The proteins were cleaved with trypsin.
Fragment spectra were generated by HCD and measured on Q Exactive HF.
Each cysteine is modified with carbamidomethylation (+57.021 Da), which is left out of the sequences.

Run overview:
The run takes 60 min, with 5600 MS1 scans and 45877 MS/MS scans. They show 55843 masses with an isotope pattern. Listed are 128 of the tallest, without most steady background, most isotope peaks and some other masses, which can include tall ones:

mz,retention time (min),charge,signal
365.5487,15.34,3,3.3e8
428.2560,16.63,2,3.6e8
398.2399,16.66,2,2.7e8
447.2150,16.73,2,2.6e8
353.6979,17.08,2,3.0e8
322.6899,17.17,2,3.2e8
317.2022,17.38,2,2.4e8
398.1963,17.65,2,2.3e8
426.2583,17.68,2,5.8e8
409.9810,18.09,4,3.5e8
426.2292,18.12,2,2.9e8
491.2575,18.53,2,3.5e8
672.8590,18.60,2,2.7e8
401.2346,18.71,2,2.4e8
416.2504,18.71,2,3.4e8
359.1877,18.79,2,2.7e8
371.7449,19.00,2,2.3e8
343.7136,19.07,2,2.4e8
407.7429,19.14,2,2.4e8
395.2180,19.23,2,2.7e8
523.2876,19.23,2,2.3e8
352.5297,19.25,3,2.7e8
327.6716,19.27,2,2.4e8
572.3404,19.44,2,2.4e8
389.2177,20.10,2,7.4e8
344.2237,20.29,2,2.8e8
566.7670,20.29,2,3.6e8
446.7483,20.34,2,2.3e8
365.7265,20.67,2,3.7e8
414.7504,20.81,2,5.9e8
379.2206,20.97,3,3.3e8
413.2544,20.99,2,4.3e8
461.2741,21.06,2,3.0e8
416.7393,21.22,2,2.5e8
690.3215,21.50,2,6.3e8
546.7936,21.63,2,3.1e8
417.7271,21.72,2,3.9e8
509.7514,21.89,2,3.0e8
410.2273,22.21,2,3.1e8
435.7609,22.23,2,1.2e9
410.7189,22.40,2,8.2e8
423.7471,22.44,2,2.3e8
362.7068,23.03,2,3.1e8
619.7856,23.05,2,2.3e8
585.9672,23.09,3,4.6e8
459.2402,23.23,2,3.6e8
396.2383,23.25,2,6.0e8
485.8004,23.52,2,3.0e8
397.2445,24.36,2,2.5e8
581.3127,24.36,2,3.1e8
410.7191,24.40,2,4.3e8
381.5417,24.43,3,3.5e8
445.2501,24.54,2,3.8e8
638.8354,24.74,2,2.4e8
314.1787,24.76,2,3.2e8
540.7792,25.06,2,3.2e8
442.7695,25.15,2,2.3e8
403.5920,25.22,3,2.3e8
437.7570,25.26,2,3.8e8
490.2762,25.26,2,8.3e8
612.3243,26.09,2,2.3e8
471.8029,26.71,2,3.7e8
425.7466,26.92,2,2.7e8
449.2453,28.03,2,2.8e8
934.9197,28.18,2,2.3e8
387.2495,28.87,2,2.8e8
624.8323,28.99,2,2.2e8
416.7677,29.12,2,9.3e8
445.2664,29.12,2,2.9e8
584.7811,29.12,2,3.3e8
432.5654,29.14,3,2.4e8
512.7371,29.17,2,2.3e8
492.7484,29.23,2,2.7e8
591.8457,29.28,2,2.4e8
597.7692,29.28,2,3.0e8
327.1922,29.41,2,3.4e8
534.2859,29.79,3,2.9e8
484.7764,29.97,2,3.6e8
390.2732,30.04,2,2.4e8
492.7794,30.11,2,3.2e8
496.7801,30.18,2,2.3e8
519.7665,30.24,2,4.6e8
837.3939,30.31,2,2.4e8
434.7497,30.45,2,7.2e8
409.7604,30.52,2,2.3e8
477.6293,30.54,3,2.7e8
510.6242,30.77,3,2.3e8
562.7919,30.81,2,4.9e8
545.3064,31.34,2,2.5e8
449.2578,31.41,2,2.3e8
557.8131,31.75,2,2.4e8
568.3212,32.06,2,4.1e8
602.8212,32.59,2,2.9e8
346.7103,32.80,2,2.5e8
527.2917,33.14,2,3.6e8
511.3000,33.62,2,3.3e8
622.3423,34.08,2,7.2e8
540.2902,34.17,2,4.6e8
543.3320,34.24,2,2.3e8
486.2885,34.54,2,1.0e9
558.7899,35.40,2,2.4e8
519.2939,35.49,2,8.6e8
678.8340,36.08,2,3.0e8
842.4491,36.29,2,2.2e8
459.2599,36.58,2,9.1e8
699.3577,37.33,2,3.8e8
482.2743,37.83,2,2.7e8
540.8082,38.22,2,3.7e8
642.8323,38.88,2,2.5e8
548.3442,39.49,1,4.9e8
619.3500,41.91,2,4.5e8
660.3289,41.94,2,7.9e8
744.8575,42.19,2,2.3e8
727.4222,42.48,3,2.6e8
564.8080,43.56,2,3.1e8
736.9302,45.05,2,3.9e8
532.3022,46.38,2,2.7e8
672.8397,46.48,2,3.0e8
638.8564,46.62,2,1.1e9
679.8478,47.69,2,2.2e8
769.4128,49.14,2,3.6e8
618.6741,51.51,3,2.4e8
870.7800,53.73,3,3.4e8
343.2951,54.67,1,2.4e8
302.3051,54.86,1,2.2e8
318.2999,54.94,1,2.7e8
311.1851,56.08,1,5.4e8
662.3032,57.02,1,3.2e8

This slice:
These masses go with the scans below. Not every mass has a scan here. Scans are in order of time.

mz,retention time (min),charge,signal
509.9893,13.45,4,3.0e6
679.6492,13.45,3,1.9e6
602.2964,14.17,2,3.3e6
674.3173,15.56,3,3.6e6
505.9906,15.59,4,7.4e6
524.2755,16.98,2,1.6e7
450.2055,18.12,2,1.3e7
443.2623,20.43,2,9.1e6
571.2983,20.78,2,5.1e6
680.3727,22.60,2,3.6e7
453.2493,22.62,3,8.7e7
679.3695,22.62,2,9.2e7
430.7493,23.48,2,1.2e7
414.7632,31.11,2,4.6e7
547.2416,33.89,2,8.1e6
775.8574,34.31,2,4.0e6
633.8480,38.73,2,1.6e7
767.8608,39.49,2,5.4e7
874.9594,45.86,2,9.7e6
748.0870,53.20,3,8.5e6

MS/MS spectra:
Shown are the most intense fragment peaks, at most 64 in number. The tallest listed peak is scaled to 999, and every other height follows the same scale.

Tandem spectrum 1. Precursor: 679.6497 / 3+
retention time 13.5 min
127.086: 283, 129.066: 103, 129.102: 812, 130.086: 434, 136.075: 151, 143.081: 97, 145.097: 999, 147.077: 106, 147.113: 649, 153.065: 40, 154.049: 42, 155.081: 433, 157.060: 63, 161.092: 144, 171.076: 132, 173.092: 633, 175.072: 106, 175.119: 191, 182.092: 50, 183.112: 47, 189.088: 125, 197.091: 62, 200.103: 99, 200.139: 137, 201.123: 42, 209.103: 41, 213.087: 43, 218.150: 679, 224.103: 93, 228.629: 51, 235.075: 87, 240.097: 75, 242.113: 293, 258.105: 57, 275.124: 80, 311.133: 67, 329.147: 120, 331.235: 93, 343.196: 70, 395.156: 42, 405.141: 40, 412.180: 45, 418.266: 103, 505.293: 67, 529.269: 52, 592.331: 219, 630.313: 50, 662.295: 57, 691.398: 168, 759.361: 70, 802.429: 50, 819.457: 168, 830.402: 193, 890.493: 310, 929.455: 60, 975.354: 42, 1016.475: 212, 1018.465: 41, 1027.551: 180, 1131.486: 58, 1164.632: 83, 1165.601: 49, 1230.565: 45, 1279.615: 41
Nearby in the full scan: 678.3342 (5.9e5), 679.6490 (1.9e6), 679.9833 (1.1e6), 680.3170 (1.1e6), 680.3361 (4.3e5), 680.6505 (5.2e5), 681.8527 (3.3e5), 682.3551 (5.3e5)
Best hit: ATSSM[Oxidation]TYDHHAQVSSSIAK
Posterior probability: 99%
Ions assigned: 129.10 is y1-H2O+ | 130.09 is y1-NH3+ | 136.08 is immonium Y | 145.10 is a2+ | 147.08 is internal SS-CO | 147.11 is y1+ | 155.08 is b2-H2O+ | 157.06 is internal SS-H2O | 161.09 is internal TS-CO | 171.08 is internal TS-H2O | 173.09 is b2+ | 175.07 is internal SS | 189.09 is internal TS | 200.10 is internal AQ | 200.14 is y2-H2O+ | 201.12 is y2-NH3+ | 209.10 is internal HA | 218.15 is y2+ | 235.08 is internal SM[Oxidation] | 242.11 is b3-H2O+ | 275.12 is internal HH | 329.15 is b4-H2O+ | 331.24 is y3+ | 418.27 is y4+ | 505.29 is y5+ | 592.33 is y6+ | 691.40 is y7+ | 802.43 is y8-NH3+ | 819.46 is y8+ | 890.49 is y9+ | 1027.55 is y10+

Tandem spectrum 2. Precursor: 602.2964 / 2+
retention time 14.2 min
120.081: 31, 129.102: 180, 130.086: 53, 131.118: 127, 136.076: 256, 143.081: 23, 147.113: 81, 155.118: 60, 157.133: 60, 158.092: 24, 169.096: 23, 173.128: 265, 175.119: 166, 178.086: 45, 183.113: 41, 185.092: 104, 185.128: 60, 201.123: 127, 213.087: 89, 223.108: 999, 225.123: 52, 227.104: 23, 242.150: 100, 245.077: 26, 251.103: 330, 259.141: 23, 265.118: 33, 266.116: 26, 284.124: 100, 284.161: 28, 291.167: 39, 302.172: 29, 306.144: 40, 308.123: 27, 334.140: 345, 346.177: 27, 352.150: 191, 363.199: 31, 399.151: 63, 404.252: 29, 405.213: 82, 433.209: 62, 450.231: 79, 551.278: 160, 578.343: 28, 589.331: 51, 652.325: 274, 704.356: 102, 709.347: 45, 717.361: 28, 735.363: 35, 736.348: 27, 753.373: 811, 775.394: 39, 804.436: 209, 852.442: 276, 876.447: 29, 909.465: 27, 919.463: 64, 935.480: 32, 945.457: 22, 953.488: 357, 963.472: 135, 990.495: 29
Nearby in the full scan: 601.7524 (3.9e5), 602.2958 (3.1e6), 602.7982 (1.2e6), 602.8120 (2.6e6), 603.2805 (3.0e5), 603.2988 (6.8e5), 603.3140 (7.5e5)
Best hit: SYTVTTTSSTR
Posterior probability: 99%
Ions assigned: 136.08 is immonium Y | 158.09 is y1-NH3+ | 173.13 is internal TV-CO | 175.12 is y1+ | 183.11 is internal TV-H2O | 201.12 is internal TV | 223.11 is a2+ | 251.10 is b2+ | 259.14 is y2-NH3+ | 265.12 is internal YT | 284.16 is internal TVT-H2O | 302.17 is internal TVT | 334.14 is b3-H2O+ | 352.15 is b3+ | 363.20 is y3+ | 433.21 is b4-H2O+ | 450.23 is y4+ | 551.28 is y5+ | 652.33 is y6+ | 735.36 is y7-H2O+ | 736.35 is b7-H2O+ | 753.37 is y7+ | 852.44 is y8+ | 935.48 is y9-H2O+ | 953.49 is y9+

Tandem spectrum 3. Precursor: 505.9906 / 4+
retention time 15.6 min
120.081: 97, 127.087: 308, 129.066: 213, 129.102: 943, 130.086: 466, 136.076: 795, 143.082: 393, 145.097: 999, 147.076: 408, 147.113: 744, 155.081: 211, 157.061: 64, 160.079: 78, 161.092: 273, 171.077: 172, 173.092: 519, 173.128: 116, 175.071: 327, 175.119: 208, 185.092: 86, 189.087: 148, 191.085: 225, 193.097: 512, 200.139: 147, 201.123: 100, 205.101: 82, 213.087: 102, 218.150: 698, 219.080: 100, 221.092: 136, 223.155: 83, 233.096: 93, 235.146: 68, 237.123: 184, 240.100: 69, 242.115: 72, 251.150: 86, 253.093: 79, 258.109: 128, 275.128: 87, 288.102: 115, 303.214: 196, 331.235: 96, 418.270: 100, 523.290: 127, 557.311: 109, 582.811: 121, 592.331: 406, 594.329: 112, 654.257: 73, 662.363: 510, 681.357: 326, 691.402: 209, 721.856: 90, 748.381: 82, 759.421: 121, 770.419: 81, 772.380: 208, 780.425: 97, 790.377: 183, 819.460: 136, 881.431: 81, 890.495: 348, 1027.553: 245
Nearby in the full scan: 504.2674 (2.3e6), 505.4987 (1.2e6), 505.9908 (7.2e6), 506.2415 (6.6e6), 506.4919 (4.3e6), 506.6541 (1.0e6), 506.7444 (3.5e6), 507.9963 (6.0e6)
Compared with scan 1, this peptide measures about 15.99 Da lighter. Recurring here: scan 1's y2+, y3+, y4+, y6+, y7+, y8+, y9+ and y10+.
Best hit: ATSSMTYDHHAQVSSSIAK
Posterior probability: 99%
Ions assigned: 129.10 is y1-H2O+ | 130.09 is y1-NH3+ | 136.08 is immonium Y | 145.10 is a2+ | 147.08 is internal SS-CO | 147.11 is y1+ | 155.08 is b2-H2O+ | 157.06 is internal SS-H2O | 161.09 is internal TS-CO | 171.08 is internal TS-H2O | 173.09 is b2+ | 175.07 is internal SS | 189.09 is internal TS | 191.09 is internal SM-CO | 200.14 is y2-H2O+ | 201.12 is y2-NH3+ | 205.10 is internal MT-CO | 218.15 is y2+ | 219.08 is internal SM | 233.10 is internal MT | 242.12 is b3-H2O+ | 253.09 is internal DH | 275.13 is internal HH | 331.24 is y3+ | 418.27 is y4+ | 582.81 is y11++ | 592.33 is y6+ | 691.40 is y7+ | 721.86 is y13++ | 772.38 is y14++ | 819.46 is y8+ | 890.50 is y9+ | 1027.55 is y10+
Likely interfering peptide: ETVSAYAAAK (2+, m/z 505.76): 523.29 is y5+ | 594.33 is y6+ | 681.36 is y7+ | 780.43 is y8+

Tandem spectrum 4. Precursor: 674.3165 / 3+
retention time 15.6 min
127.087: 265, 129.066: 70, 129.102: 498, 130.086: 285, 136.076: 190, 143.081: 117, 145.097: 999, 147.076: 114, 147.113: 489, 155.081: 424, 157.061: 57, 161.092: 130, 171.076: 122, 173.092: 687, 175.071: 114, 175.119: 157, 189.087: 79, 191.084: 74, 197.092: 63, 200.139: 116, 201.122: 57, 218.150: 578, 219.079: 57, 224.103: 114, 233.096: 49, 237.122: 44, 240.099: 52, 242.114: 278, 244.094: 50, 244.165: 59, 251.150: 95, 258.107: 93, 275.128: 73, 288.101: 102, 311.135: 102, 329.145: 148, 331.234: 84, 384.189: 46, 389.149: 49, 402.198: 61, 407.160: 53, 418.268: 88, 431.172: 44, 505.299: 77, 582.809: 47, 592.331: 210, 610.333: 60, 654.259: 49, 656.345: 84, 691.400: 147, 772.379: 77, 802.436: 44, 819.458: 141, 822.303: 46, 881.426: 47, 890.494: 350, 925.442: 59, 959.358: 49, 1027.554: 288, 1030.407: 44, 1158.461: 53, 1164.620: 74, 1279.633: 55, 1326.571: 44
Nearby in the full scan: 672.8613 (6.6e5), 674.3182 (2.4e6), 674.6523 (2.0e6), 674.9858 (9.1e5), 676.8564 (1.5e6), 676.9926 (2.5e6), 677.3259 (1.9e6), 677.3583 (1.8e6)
The same neutral mass as scan 3, at another charge and at about the same time. The peaks in common include scan 3's y4+, y6+, y7+, y8+, y9+, y10+, y11++ and y14++.
Best hit: ATSSMTYDHHAQVSSSIAK
Posterior probability: 99%
Ions assigned: 129.10 is y1-H2O+ | 130.09 is y1-NH3+ | 136.08 is immonium Y | 145.10 is a2+ | 147.08 is internal SS-CO | 147.11 is y1+ | 155.08 is b2-H2O+ | 157.06 is internal SS-H2O | 161.09 is internal TS-CO | 171.08 is internal TS-H2O | 173.09 is b2+ | 175.07 is internal SS | 189.09 is internal TS | 191.08 is internal SM-CO | 200.14 is y2-H2O+ | 201.12 is y2-NH3+ | 218.15 is y2+ | 219.08 is internal SM | 233.10 is internal MT | 242.11 is b3-H2O+ | 275.13 is internal HH | 329.15 is b4-H2O+ | 331.23 is y3+ | 402.20 is internal QVSS | 407.16 is internal TSSM | 418.27 is y4+ | 505.30 is y5+ | 582.81 is y11++ | 592.33 is y6+ | 691.40 is y7+ | 772.38 is y14++ | 802.44 is y8-NH3+ | 819.46 is y8+ | 881.43 is y16++ | 890.49 is y9+ | 1027.55 is y10+ | 1164.62 is y11+ | 1279.63 is y12+

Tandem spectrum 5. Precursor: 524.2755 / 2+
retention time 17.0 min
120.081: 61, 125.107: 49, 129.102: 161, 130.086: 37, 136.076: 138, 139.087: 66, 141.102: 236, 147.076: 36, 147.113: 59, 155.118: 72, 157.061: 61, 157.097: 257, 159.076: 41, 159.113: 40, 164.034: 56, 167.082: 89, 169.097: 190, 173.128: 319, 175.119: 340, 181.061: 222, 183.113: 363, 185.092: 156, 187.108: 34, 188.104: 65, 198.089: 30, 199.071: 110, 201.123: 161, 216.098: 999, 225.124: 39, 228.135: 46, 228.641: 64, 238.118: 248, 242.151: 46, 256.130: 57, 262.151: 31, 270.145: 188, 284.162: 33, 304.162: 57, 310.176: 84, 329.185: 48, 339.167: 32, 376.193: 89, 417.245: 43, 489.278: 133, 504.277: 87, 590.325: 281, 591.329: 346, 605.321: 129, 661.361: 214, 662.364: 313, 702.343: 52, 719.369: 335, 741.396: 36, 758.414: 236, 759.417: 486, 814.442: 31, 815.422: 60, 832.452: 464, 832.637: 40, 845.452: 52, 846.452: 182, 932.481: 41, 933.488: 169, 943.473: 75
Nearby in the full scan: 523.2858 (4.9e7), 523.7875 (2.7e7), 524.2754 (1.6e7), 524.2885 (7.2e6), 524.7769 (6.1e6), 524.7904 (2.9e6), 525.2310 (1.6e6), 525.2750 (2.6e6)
Best hit: SQLNTSLER
Posterior probability: 99%
Ions assigned: 175.12 is y1+ | 188.10 is a2+ | 198.09 is b2-H2O+ | 199.07 is b2-NH3+ | 216.10 is b2+ | 304.16 is y2+ | 329.19 is b3+ | 417.25 is y3+ | 504.28 is y4+ | 605.32 is y5+ | 702.34 is y6-NH3+ | 719.37 is y6+ | 814.44 is y7-H2O+ | 815.42 is y7-NH3+ | 832.45 is y7+
Likely interfering peptide: LSSPATLNSR (2+, m/z 523.29): 201.12 is b2+ | 262.15 is y2+ | 376.19 is y3+ | 489.28 is y4+ | 590.33 is y5+ | 661.36 is y6+ | 758.41 is y7+ | 845.45 is y8+ | 932.48 is y9+

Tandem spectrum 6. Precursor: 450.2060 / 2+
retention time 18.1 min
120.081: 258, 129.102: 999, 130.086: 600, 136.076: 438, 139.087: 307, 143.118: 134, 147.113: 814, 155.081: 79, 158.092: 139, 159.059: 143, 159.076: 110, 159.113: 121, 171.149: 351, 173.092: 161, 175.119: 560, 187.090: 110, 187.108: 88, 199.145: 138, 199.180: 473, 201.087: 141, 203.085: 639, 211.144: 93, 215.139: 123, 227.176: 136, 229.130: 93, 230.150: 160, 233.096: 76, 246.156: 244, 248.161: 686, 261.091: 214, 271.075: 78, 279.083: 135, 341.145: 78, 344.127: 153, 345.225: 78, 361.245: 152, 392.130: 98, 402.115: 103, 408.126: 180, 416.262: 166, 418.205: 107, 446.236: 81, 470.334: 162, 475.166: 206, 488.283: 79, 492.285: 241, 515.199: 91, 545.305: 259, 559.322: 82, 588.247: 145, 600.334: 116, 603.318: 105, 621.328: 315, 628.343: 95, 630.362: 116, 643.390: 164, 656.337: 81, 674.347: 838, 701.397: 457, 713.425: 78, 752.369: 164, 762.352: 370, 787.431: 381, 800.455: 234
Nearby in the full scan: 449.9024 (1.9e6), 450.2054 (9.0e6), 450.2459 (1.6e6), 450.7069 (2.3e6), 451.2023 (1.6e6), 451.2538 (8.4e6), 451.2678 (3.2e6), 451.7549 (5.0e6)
Best hit: M[Oxidation]MEMITK
Posterior probability: 98%
Ions assigned: 129.10 is y1-H2O+ | 130.09 is y1-NH3+ | 147.11 is y1+ | 230.15 is y2-H2O+ | 248.16 is y2+ | 279.08 is b2+ | 344.13 is b3-CH4SO+ | 361.25 is y3+ | 392.13 is internal MEM | 408.13 is b3+ | 418.21 is parent-CH4SO++ | 475.17 is b4-CH4SO+ | 492.29 is y4+ | 603.32 is y5-H2O+ | 621.33 is y5+ | 752.37 is y6+

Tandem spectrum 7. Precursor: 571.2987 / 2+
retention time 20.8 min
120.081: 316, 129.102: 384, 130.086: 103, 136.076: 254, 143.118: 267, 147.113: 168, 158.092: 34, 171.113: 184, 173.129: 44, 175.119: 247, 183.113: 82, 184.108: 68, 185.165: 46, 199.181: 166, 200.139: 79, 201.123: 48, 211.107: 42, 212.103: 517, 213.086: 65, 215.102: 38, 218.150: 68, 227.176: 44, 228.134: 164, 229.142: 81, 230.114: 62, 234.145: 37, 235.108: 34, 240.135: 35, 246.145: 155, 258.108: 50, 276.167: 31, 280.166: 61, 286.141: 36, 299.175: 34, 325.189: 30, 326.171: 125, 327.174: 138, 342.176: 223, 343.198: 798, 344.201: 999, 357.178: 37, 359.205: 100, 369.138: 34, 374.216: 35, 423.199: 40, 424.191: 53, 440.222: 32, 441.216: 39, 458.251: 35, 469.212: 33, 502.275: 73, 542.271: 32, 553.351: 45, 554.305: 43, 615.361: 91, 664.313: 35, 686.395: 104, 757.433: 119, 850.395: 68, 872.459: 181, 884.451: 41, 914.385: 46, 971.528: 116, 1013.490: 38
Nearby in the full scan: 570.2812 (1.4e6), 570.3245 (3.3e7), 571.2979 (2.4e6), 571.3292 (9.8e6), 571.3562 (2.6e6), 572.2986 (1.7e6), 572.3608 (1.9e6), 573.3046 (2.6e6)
Best hit: KEYQDFLAK
Posterior probability: 90%
Ions assigned: 120.08 is immonium F | 129.10 is y1-H2O+ | 130.09 is y1-NH3+ | 136.08 is immonium Y | 147.11 is y1+ | 200.14 is y2-H2O+ | 201.12 is y2-NH3+ | 218.15 is y2+ | 240.14 is b2-H2O+ | 884.45 is y7+ | 1013.49 is y8+

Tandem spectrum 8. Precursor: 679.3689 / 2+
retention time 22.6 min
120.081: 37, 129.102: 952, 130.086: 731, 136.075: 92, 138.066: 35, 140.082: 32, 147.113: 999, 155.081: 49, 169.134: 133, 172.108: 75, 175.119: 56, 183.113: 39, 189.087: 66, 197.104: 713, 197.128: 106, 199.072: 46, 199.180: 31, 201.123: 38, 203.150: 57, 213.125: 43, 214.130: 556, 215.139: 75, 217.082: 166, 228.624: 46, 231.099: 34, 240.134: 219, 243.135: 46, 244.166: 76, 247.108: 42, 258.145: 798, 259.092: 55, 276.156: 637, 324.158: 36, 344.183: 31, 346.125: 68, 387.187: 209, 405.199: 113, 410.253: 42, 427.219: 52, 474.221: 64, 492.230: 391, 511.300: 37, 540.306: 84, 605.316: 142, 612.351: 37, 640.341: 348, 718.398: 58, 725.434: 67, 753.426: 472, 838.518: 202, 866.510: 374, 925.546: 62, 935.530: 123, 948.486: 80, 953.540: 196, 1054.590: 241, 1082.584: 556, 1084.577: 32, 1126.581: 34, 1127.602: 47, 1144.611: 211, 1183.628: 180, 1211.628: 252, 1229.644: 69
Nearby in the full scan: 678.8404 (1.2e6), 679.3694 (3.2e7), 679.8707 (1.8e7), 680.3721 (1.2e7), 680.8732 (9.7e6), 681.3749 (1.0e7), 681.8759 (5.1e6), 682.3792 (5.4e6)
Best hit: GRPVTELLSEEK
Posterior probability: 99%
Ions assigned: 129.10 is y1-H2O+ | 130.09 is y1-NH3+ | 147.11 is y1+ | 169.13 is internal PV-CO | 183.11 is internal VT-H2O | 189.09 is internal SE-CO | 197.10 is b2-NH3+ | 197.13 is internal PV | 199.07 is internal SE-H2O | 201.12 is internal VT | 214.13 is b2+ | 215.14 is internal EL-CO | 217.08 is internal SE | 231.10 is internal TE | 243.14 is internal EL | 258.15 is y2-H2O+ | 259.09 is internal EE | 276.16 is y2+ | 344.18 is internal TEL | 346.13 is internal SEE | 387.19 is y3-H2O+ | 405.20 is y3+ | 410.25 is b4+ | 427.22 is internal PVTE | 474.22 is y4-H2O+ | 492.23 is y4+ | 511.30 is b5+ | 540.31 is internal PVTEL | 605.32 is y5+ | 640.34 is b6+ | 718.40 is y6+ | 725.43 is a7+ | 753.43 is b7+ | 838.52 is a8+ | 866.51 is b8+ | 925.55 is a9+ | 935.53 is b9-H2O+ | 948.49 is y8+ | 953.54 is b9+ | 1054.59 is a10+ | 1082.58 is b10+ | 1144.61 is y10+ | 1183.63 is a11+ | 1211.63 is b11+

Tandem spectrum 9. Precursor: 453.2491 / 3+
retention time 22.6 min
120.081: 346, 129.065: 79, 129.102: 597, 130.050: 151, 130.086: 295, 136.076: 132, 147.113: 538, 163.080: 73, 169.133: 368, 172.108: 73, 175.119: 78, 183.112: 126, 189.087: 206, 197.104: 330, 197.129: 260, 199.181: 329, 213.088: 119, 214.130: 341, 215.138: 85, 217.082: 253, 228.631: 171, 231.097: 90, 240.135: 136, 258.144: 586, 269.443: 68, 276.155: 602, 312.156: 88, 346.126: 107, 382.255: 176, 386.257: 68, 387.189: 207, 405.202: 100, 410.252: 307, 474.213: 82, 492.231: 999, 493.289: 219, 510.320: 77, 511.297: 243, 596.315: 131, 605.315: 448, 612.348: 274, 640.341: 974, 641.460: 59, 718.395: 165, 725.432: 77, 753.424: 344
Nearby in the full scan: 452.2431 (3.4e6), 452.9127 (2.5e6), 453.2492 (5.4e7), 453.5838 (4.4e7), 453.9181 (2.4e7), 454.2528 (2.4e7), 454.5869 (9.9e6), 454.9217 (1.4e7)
Same neutral mass as scan 8, in a different charge state and at about the same time. The peaks in common include that scan's b6+, b7+, y1+, y2+, y3+, y4+, y5+ and y6+.
Best hit: GRPVTELLSEEK
Posterior probability: 99%
Ions assigned: 129.10 is y1-H2O+ | 130.09 is y1-NH3+ | 147.11 is y1+ | 169.13 is internal PV-CO | 189.09 is internal SE-CO | 197.10 is b2-NH3+ | 197.13 is internal PV | 213.09 is internal TE-H2O | 214.13 is b2+ | 217.08 is internal SE | 231.10 is internal TE | 258.14 is y2-H2O+ | 276.16 is y2+ | 346.13 is internal SEE | 382.26 is a4+ | 387.19 is y3-H2O+ | 405.20 is y3+ | 410.25 is b4+ | 492.23 is y4+ | 493.29 is b5-H2O+ | 511.30 is b5+ | 605.32 is y5+ | 612.35 is a6+ | 640.34 is b6+ | 718.40 is y6+ | 725.43 is a7+ | 753.42 is b7+

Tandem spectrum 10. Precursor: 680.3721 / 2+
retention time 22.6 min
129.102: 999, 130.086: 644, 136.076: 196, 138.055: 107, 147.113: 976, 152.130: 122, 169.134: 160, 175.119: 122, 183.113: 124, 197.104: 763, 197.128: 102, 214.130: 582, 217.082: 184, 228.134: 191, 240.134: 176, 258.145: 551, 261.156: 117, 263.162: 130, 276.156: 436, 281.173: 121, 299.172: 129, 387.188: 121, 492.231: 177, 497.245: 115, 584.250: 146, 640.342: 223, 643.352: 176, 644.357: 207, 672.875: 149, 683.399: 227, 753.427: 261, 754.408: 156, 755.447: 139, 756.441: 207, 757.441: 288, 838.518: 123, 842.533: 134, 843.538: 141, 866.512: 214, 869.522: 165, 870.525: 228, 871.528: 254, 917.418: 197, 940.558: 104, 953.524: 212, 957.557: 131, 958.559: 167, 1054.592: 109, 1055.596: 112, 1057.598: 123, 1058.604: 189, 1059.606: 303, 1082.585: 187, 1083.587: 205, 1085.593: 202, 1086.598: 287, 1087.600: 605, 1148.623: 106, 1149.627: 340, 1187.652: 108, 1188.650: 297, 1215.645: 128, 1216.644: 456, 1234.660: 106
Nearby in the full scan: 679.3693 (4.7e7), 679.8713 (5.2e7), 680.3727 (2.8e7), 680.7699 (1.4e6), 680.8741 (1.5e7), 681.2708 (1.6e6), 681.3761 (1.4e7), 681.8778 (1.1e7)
Best hit: GRPVTELLSEEK via the M+2 peak
Posterior probability: 99%
Ions assigned: 129.10 is y1-H2O+ | 130.09 is y1-NH3+ | 147.11 is y1+ | 197.10 is b2-NH3+ | 214.13 is b2+ | 258.15 is y2-H2O+ | 276.16 is y2+ | 387.19 is y3-H2O+ | 492.23 is y4+ | 640.34 is b6+ | 753.43 is b7+ | 838.52 is a8+ | 866.51 is b8+ | 1054.59 is a10+ | 1055.60 is a10+ isotope | 1082.59 is b10+ | 1083.59 is b10+ isotope

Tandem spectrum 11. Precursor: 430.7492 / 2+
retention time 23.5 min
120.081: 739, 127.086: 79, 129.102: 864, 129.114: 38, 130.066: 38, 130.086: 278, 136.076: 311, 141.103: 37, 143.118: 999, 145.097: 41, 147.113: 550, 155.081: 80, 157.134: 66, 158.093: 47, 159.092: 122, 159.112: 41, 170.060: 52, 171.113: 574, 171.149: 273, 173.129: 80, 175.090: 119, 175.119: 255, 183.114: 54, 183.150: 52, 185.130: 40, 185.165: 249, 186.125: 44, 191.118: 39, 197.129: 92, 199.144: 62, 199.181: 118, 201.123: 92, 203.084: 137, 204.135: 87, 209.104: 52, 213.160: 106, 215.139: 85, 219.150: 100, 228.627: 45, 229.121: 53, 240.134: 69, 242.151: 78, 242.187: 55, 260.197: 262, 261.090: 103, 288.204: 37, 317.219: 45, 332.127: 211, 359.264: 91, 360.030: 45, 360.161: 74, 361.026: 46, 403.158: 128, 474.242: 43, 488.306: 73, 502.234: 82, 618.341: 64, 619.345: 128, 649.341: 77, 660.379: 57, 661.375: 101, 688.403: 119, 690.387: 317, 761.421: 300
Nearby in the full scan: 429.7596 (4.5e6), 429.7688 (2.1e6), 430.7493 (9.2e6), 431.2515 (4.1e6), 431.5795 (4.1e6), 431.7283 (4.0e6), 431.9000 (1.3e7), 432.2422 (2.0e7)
Best hit: VAAMEVLK
Posterior probability: 99%
Ions assigned: 129.10 is y1-H2O+ | 130.09 is y1-NH3+ | 143.12 is a2+ | 147.11 is y1+ | 171.11 is b2+ | 242.15 is b3+ | 242.19 is y2-H2O+ | 260.20 is y2+ | 332.13 is internal AME | 359.26 is y3+ | 360.16 is internal MEV | 488.31 is y4+ | 502.23 is b5+ | 619.35 is y5+ | 690.39 is y6+ | 761.42 is y7+

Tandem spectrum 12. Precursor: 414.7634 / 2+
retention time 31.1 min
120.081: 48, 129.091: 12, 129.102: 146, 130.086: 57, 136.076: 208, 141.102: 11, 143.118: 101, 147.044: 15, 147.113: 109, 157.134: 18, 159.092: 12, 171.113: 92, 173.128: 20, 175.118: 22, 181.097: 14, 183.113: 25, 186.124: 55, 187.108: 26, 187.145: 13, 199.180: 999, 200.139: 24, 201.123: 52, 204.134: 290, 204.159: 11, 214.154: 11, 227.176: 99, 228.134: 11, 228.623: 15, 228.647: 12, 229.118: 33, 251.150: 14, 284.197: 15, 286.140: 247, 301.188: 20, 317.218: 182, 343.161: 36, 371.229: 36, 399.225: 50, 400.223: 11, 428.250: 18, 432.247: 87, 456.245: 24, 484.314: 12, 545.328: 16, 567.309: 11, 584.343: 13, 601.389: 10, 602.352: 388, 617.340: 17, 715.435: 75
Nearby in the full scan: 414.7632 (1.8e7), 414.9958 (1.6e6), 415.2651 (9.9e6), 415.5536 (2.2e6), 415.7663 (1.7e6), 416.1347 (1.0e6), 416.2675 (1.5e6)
Best hit: LIGLDLGK
Posterior probability: 99%
Ions assigned: 129.10 is y1-H2O+ | 130.09 is y1-NH3+ | 143.12 is internal IG-CO | 147.11 is y1+ | 171.11 is internal IG | 186.12 is y2-H2O+ | 187.11 is y2-NH3+ | 199.18 is a2+ | 201.12 is internal LD-CO | 204.13 is y2+ | 227.18 is b2+ | 229.12 is internal LD | 284.20 is b3+ | 286.14 is internal GLD | 317.22 is y3+ | 399.23 is internal IGLD | 432.25 is y4+ | 545.33 is y5+ | 584.34 is y6-H2O+ | 602.35 is y6+ | 715.44 is y7+

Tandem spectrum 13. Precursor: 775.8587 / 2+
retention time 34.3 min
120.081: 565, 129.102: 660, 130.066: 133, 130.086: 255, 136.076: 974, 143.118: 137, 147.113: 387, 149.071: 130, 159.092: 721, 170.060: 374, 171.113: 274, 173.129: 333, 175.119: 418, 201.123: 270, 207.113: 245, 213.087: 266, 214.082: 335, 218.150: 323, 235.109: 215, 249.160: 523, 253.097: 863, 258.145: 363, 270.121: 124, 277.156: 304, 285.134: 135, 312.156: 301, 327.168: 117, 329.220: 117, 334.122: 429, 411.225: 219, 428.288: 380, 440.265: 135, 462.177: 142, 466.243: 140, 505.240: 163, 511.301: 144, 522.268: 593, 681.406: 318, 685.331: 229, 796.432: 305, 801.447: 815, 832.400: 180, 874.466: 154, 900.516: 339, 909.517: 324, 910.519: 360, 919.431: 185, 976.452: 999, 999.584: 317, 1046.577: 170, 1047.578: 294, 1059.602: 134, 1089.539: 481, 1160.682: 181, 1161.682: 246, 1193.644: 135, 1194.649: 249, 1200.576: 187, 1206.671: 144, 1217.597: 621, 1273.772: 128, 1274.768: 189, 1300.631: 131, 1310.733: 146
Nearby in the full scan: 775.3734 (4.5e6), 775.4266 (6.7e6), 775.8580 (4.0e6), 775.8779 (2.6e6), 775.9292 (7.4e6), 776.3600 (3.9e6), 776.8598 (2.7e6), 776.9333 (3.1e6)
Best hit: WM[Oxidation]QLGSFYPYSR
Posterior probability: 99%
Ions assigned: 120.08 is immonium F | 136.08 is immonium Y | 159.09 is immonium W | 175.12 is y1+ | 258.15 is internal LGS | 270.12 is b2-CH4SO+ | 334.12 is b2+ | 462.18 is b3+ | 505.24 is y4-NH3+ | 522.27 is y4+ | 685.33 is y5+ | 832.40 is y6+ | 919.43 is y7+ | 976.45 is y8+ | 1089.54 is y9+ | 1200.58 is y10-NH3+ | 1217.60 is y10+ | 1300.63 is y11-CH4SO+

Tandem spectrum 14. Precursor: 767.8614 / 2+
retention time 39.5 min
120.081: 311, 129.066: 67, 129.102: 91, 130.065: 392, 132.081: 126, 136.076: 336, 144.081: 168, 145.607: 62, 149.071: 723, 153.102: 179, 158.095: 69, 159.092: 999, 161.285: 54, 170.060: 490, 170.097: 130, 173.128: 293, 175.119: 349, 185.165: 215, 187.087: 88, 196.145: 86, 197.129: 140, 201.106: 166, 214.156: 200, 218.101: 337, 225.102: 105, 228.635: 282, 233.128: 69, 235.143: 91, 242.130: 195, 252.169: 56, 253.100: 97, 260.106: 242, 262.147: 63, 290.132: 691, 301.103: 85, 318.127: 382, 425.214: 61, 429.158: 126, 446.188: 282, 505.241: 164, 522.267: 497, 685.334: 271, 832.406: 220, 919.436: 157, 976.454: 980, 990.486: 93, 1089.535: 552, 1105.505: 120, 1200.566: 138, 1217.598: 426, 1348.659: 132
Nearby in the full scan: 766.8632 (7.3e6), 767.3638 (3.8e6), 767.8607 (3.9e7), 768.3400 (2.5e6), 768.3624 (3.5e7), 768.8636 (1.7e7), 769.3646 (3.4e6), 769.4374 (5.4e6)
Relative to scan 13, this peptide measures about 15.99 Da lighter. Shared peaks include that scan's y1+, y4+, y5+, y6+, y7+, y8+, y9+ and y10+. Shifted by that mass: scan 13's b2+ to 318.13, b3+ to 446.19.
Best hit: WMQLGSFYPYSR
Posterior probability: 99%
Ions assigned: 120.08 is immonium F | 136.08 is immonium Y | 158.10 is y1-NH3+ | 159.09 is immonium W | 175.12 is y1+ | 260.11 is internal MQ | 262.15 is y2+ | 290.13 is a2+ | 318.13 is b2+ | 425.21 is y3+ | 429.16 is b3-NH3+ | 446.19 is b3+ | 505.24 is y4-NH3+ | 522.27 is y4+ | 685.33 is y5+ | 832.41 is y6+ | 919.44 is y7+ | 976.45 is y8+ | 1089.54 is y9+ | 1200.57 is y10-NH3+ | 1217.60 is y10+ | 1348.66 is y11+

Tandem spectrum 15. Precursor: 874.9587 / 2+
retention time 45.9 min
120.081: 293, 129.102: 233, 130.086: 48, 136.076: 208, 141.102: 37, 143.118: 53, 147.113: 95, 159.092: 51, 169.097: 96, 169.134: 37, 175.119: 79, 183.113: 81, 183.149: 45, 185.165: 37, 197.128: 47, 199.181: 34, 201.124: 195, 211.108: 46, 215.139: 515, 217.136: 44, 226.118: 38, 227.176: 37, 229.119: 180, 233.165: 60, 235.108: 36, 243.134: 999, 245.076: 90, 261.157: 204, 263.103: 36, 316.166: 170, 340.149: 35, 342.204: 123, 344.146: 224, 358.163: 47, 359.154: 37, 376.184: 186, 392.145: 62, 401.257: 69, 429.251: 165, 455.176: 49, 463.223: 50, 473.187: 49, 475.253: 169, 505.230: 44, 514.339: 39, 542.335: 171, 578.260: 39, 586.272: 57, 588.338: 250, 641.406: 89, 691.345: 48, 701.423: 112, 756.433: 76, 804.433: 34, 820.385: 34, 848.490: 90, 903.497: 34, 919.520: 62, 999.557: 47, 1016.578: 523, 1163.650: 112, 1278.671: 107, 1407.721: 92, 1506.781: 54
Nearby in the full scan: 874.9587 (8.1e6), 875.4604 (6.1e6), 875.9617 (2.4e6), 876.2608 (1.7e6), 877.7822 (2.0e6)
Best hit: IEVEDFPAFILVDNK
Posterior probability: 99%
Ions assigned: 120.08 is immonium F | 129.10 is y1-H2O+ | 130.09 is y1-NH3+ | 141.10 is internal PA-CO | 147.11 is y1+ | 169.10 is internal PA | 199.18 is internal IL-CO | 201.12 is internal EV-CO | 211.11 is internal EV-H2O | 215.14 is a2+ | 227.18 is internal IL | 229.12 is internal EV | 235.11 is internal DF-CO | 243.13 is b2+ | 245.08 is internal ED | 261.16 is y2+ | 263.10 is internal DF | 316.17 is internal FPA | 340.15 is internal EVE-H2O | 342.20 is b3+ | 344.15 is internal VED | 358.16 is internal EVE | 359.15 is y3-NH3+ | 376.18 is y3+ | 392.15 is internal EDF | 429.25 is internal PAFI | 473.19 is internal EVED | 475.25 is y4+ | 542.34 is internal PAFIL | 586.27 is b5+ | 588.34 is y5+ | 641.41 is internal PAFILV | 701.42 is y6+ | 848.49 is y7+ | 919.52 is y8+ | 999.56 is y9-NH3+ | 1016.58 is y9+ | 1163.65 is y10+ | 1278.67 is y11+ | 1407.72 is y12+ | 1506.78 is y13+

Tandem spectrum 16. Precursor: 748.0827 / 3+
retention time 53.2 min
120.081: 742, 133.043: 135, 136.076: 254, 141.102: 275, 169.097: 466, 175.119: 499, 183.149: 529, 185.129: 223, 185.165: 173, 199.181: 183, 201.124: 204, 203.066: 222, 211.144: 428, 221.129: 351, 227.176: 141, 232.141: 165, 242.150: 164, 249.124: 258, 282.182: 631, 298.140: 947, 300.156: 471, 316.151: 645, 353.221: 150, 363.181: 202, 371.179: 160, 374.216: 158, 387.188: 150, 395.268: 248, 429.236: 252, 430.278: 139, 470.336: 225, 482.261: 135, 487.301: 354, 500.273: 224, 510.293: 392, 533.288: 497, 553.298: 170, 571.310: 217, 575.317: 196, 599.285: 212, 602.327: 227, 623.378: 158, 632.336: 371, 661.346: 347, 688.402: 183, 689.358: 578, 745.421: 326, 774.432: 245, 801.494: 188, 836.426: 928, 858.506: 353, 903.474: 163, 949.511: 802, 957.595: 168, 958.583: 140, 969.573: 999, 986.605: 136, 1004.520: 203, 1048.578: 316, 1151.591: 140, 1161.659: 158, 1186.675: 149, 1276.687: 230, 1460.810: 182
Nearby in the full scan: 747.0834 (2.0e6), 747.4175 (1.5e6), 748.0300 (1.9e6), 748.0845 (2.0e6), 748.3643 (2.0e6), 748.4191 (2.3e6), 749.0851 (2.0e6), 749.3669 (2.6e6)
Best hit: DSILAAPLCLDLVLLSDLAAR via the M+3 peak
Posterior probability: 90%
Ions assigned: 133.04 is immonium C(cam) | 175.12 is y1+ | 203.07 is b2+ | 282.18 is internal APL | 298.14 is b3-H2O+ | 300.16 is internal DLA | 316.15 is b3+ | 353.22 is internal LAAP | 387.19 is internal SDLA | 429.24 is b4+ | 430.28 is y4+ | 482.26 is b5-H2O+ | 500.27 is b5+ | 553.30 is b6-H2O+ | 571.31 is b6+ | 599.29 is internal PLCLD | 632.34 is y6+ | 745.42 is y7+ | 858.51 is y8+

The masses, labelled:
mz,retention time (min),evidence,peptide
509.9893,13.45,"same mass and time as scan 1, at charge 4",ATSSM[Oxidation]TYDHHAQVSSSIAK
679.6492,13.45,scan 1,ATSSM[Oxidation]TYDHHAQVSSSIAK
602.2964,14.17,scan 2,SYTVTTTSSTR
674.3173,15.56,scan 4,ATSSMTYDHHAQVSSSIAK
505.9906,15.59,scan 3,ATSSMTYDHHAQVSSSIAK
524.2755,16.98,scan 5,SQLNTSLER
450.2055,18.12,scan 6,M[Oxidation]MEMITK
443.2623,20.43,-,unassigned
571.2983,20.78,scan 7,KEYQDFLAK
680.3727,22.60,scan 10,GRPVTELLSEEK via the M+2 peak
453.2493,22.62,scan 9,GRPVTELLSEEK
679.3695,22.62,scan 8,GRPVTELLSEEK
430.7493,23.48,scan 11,VAAMEVLK
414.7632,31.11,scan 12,LIGLDLGK
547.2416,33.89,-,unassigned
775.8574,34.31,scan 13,WM[Oxidation]QLGSFYPYSR
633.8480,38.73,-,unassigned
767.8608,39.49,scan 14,WMQLGSFYPYSR
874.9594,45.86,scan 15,IEVEDFPAFILVDNK
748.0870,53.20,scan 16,DSILAAPLCLDLVLLSDLAAR via the M+3 peak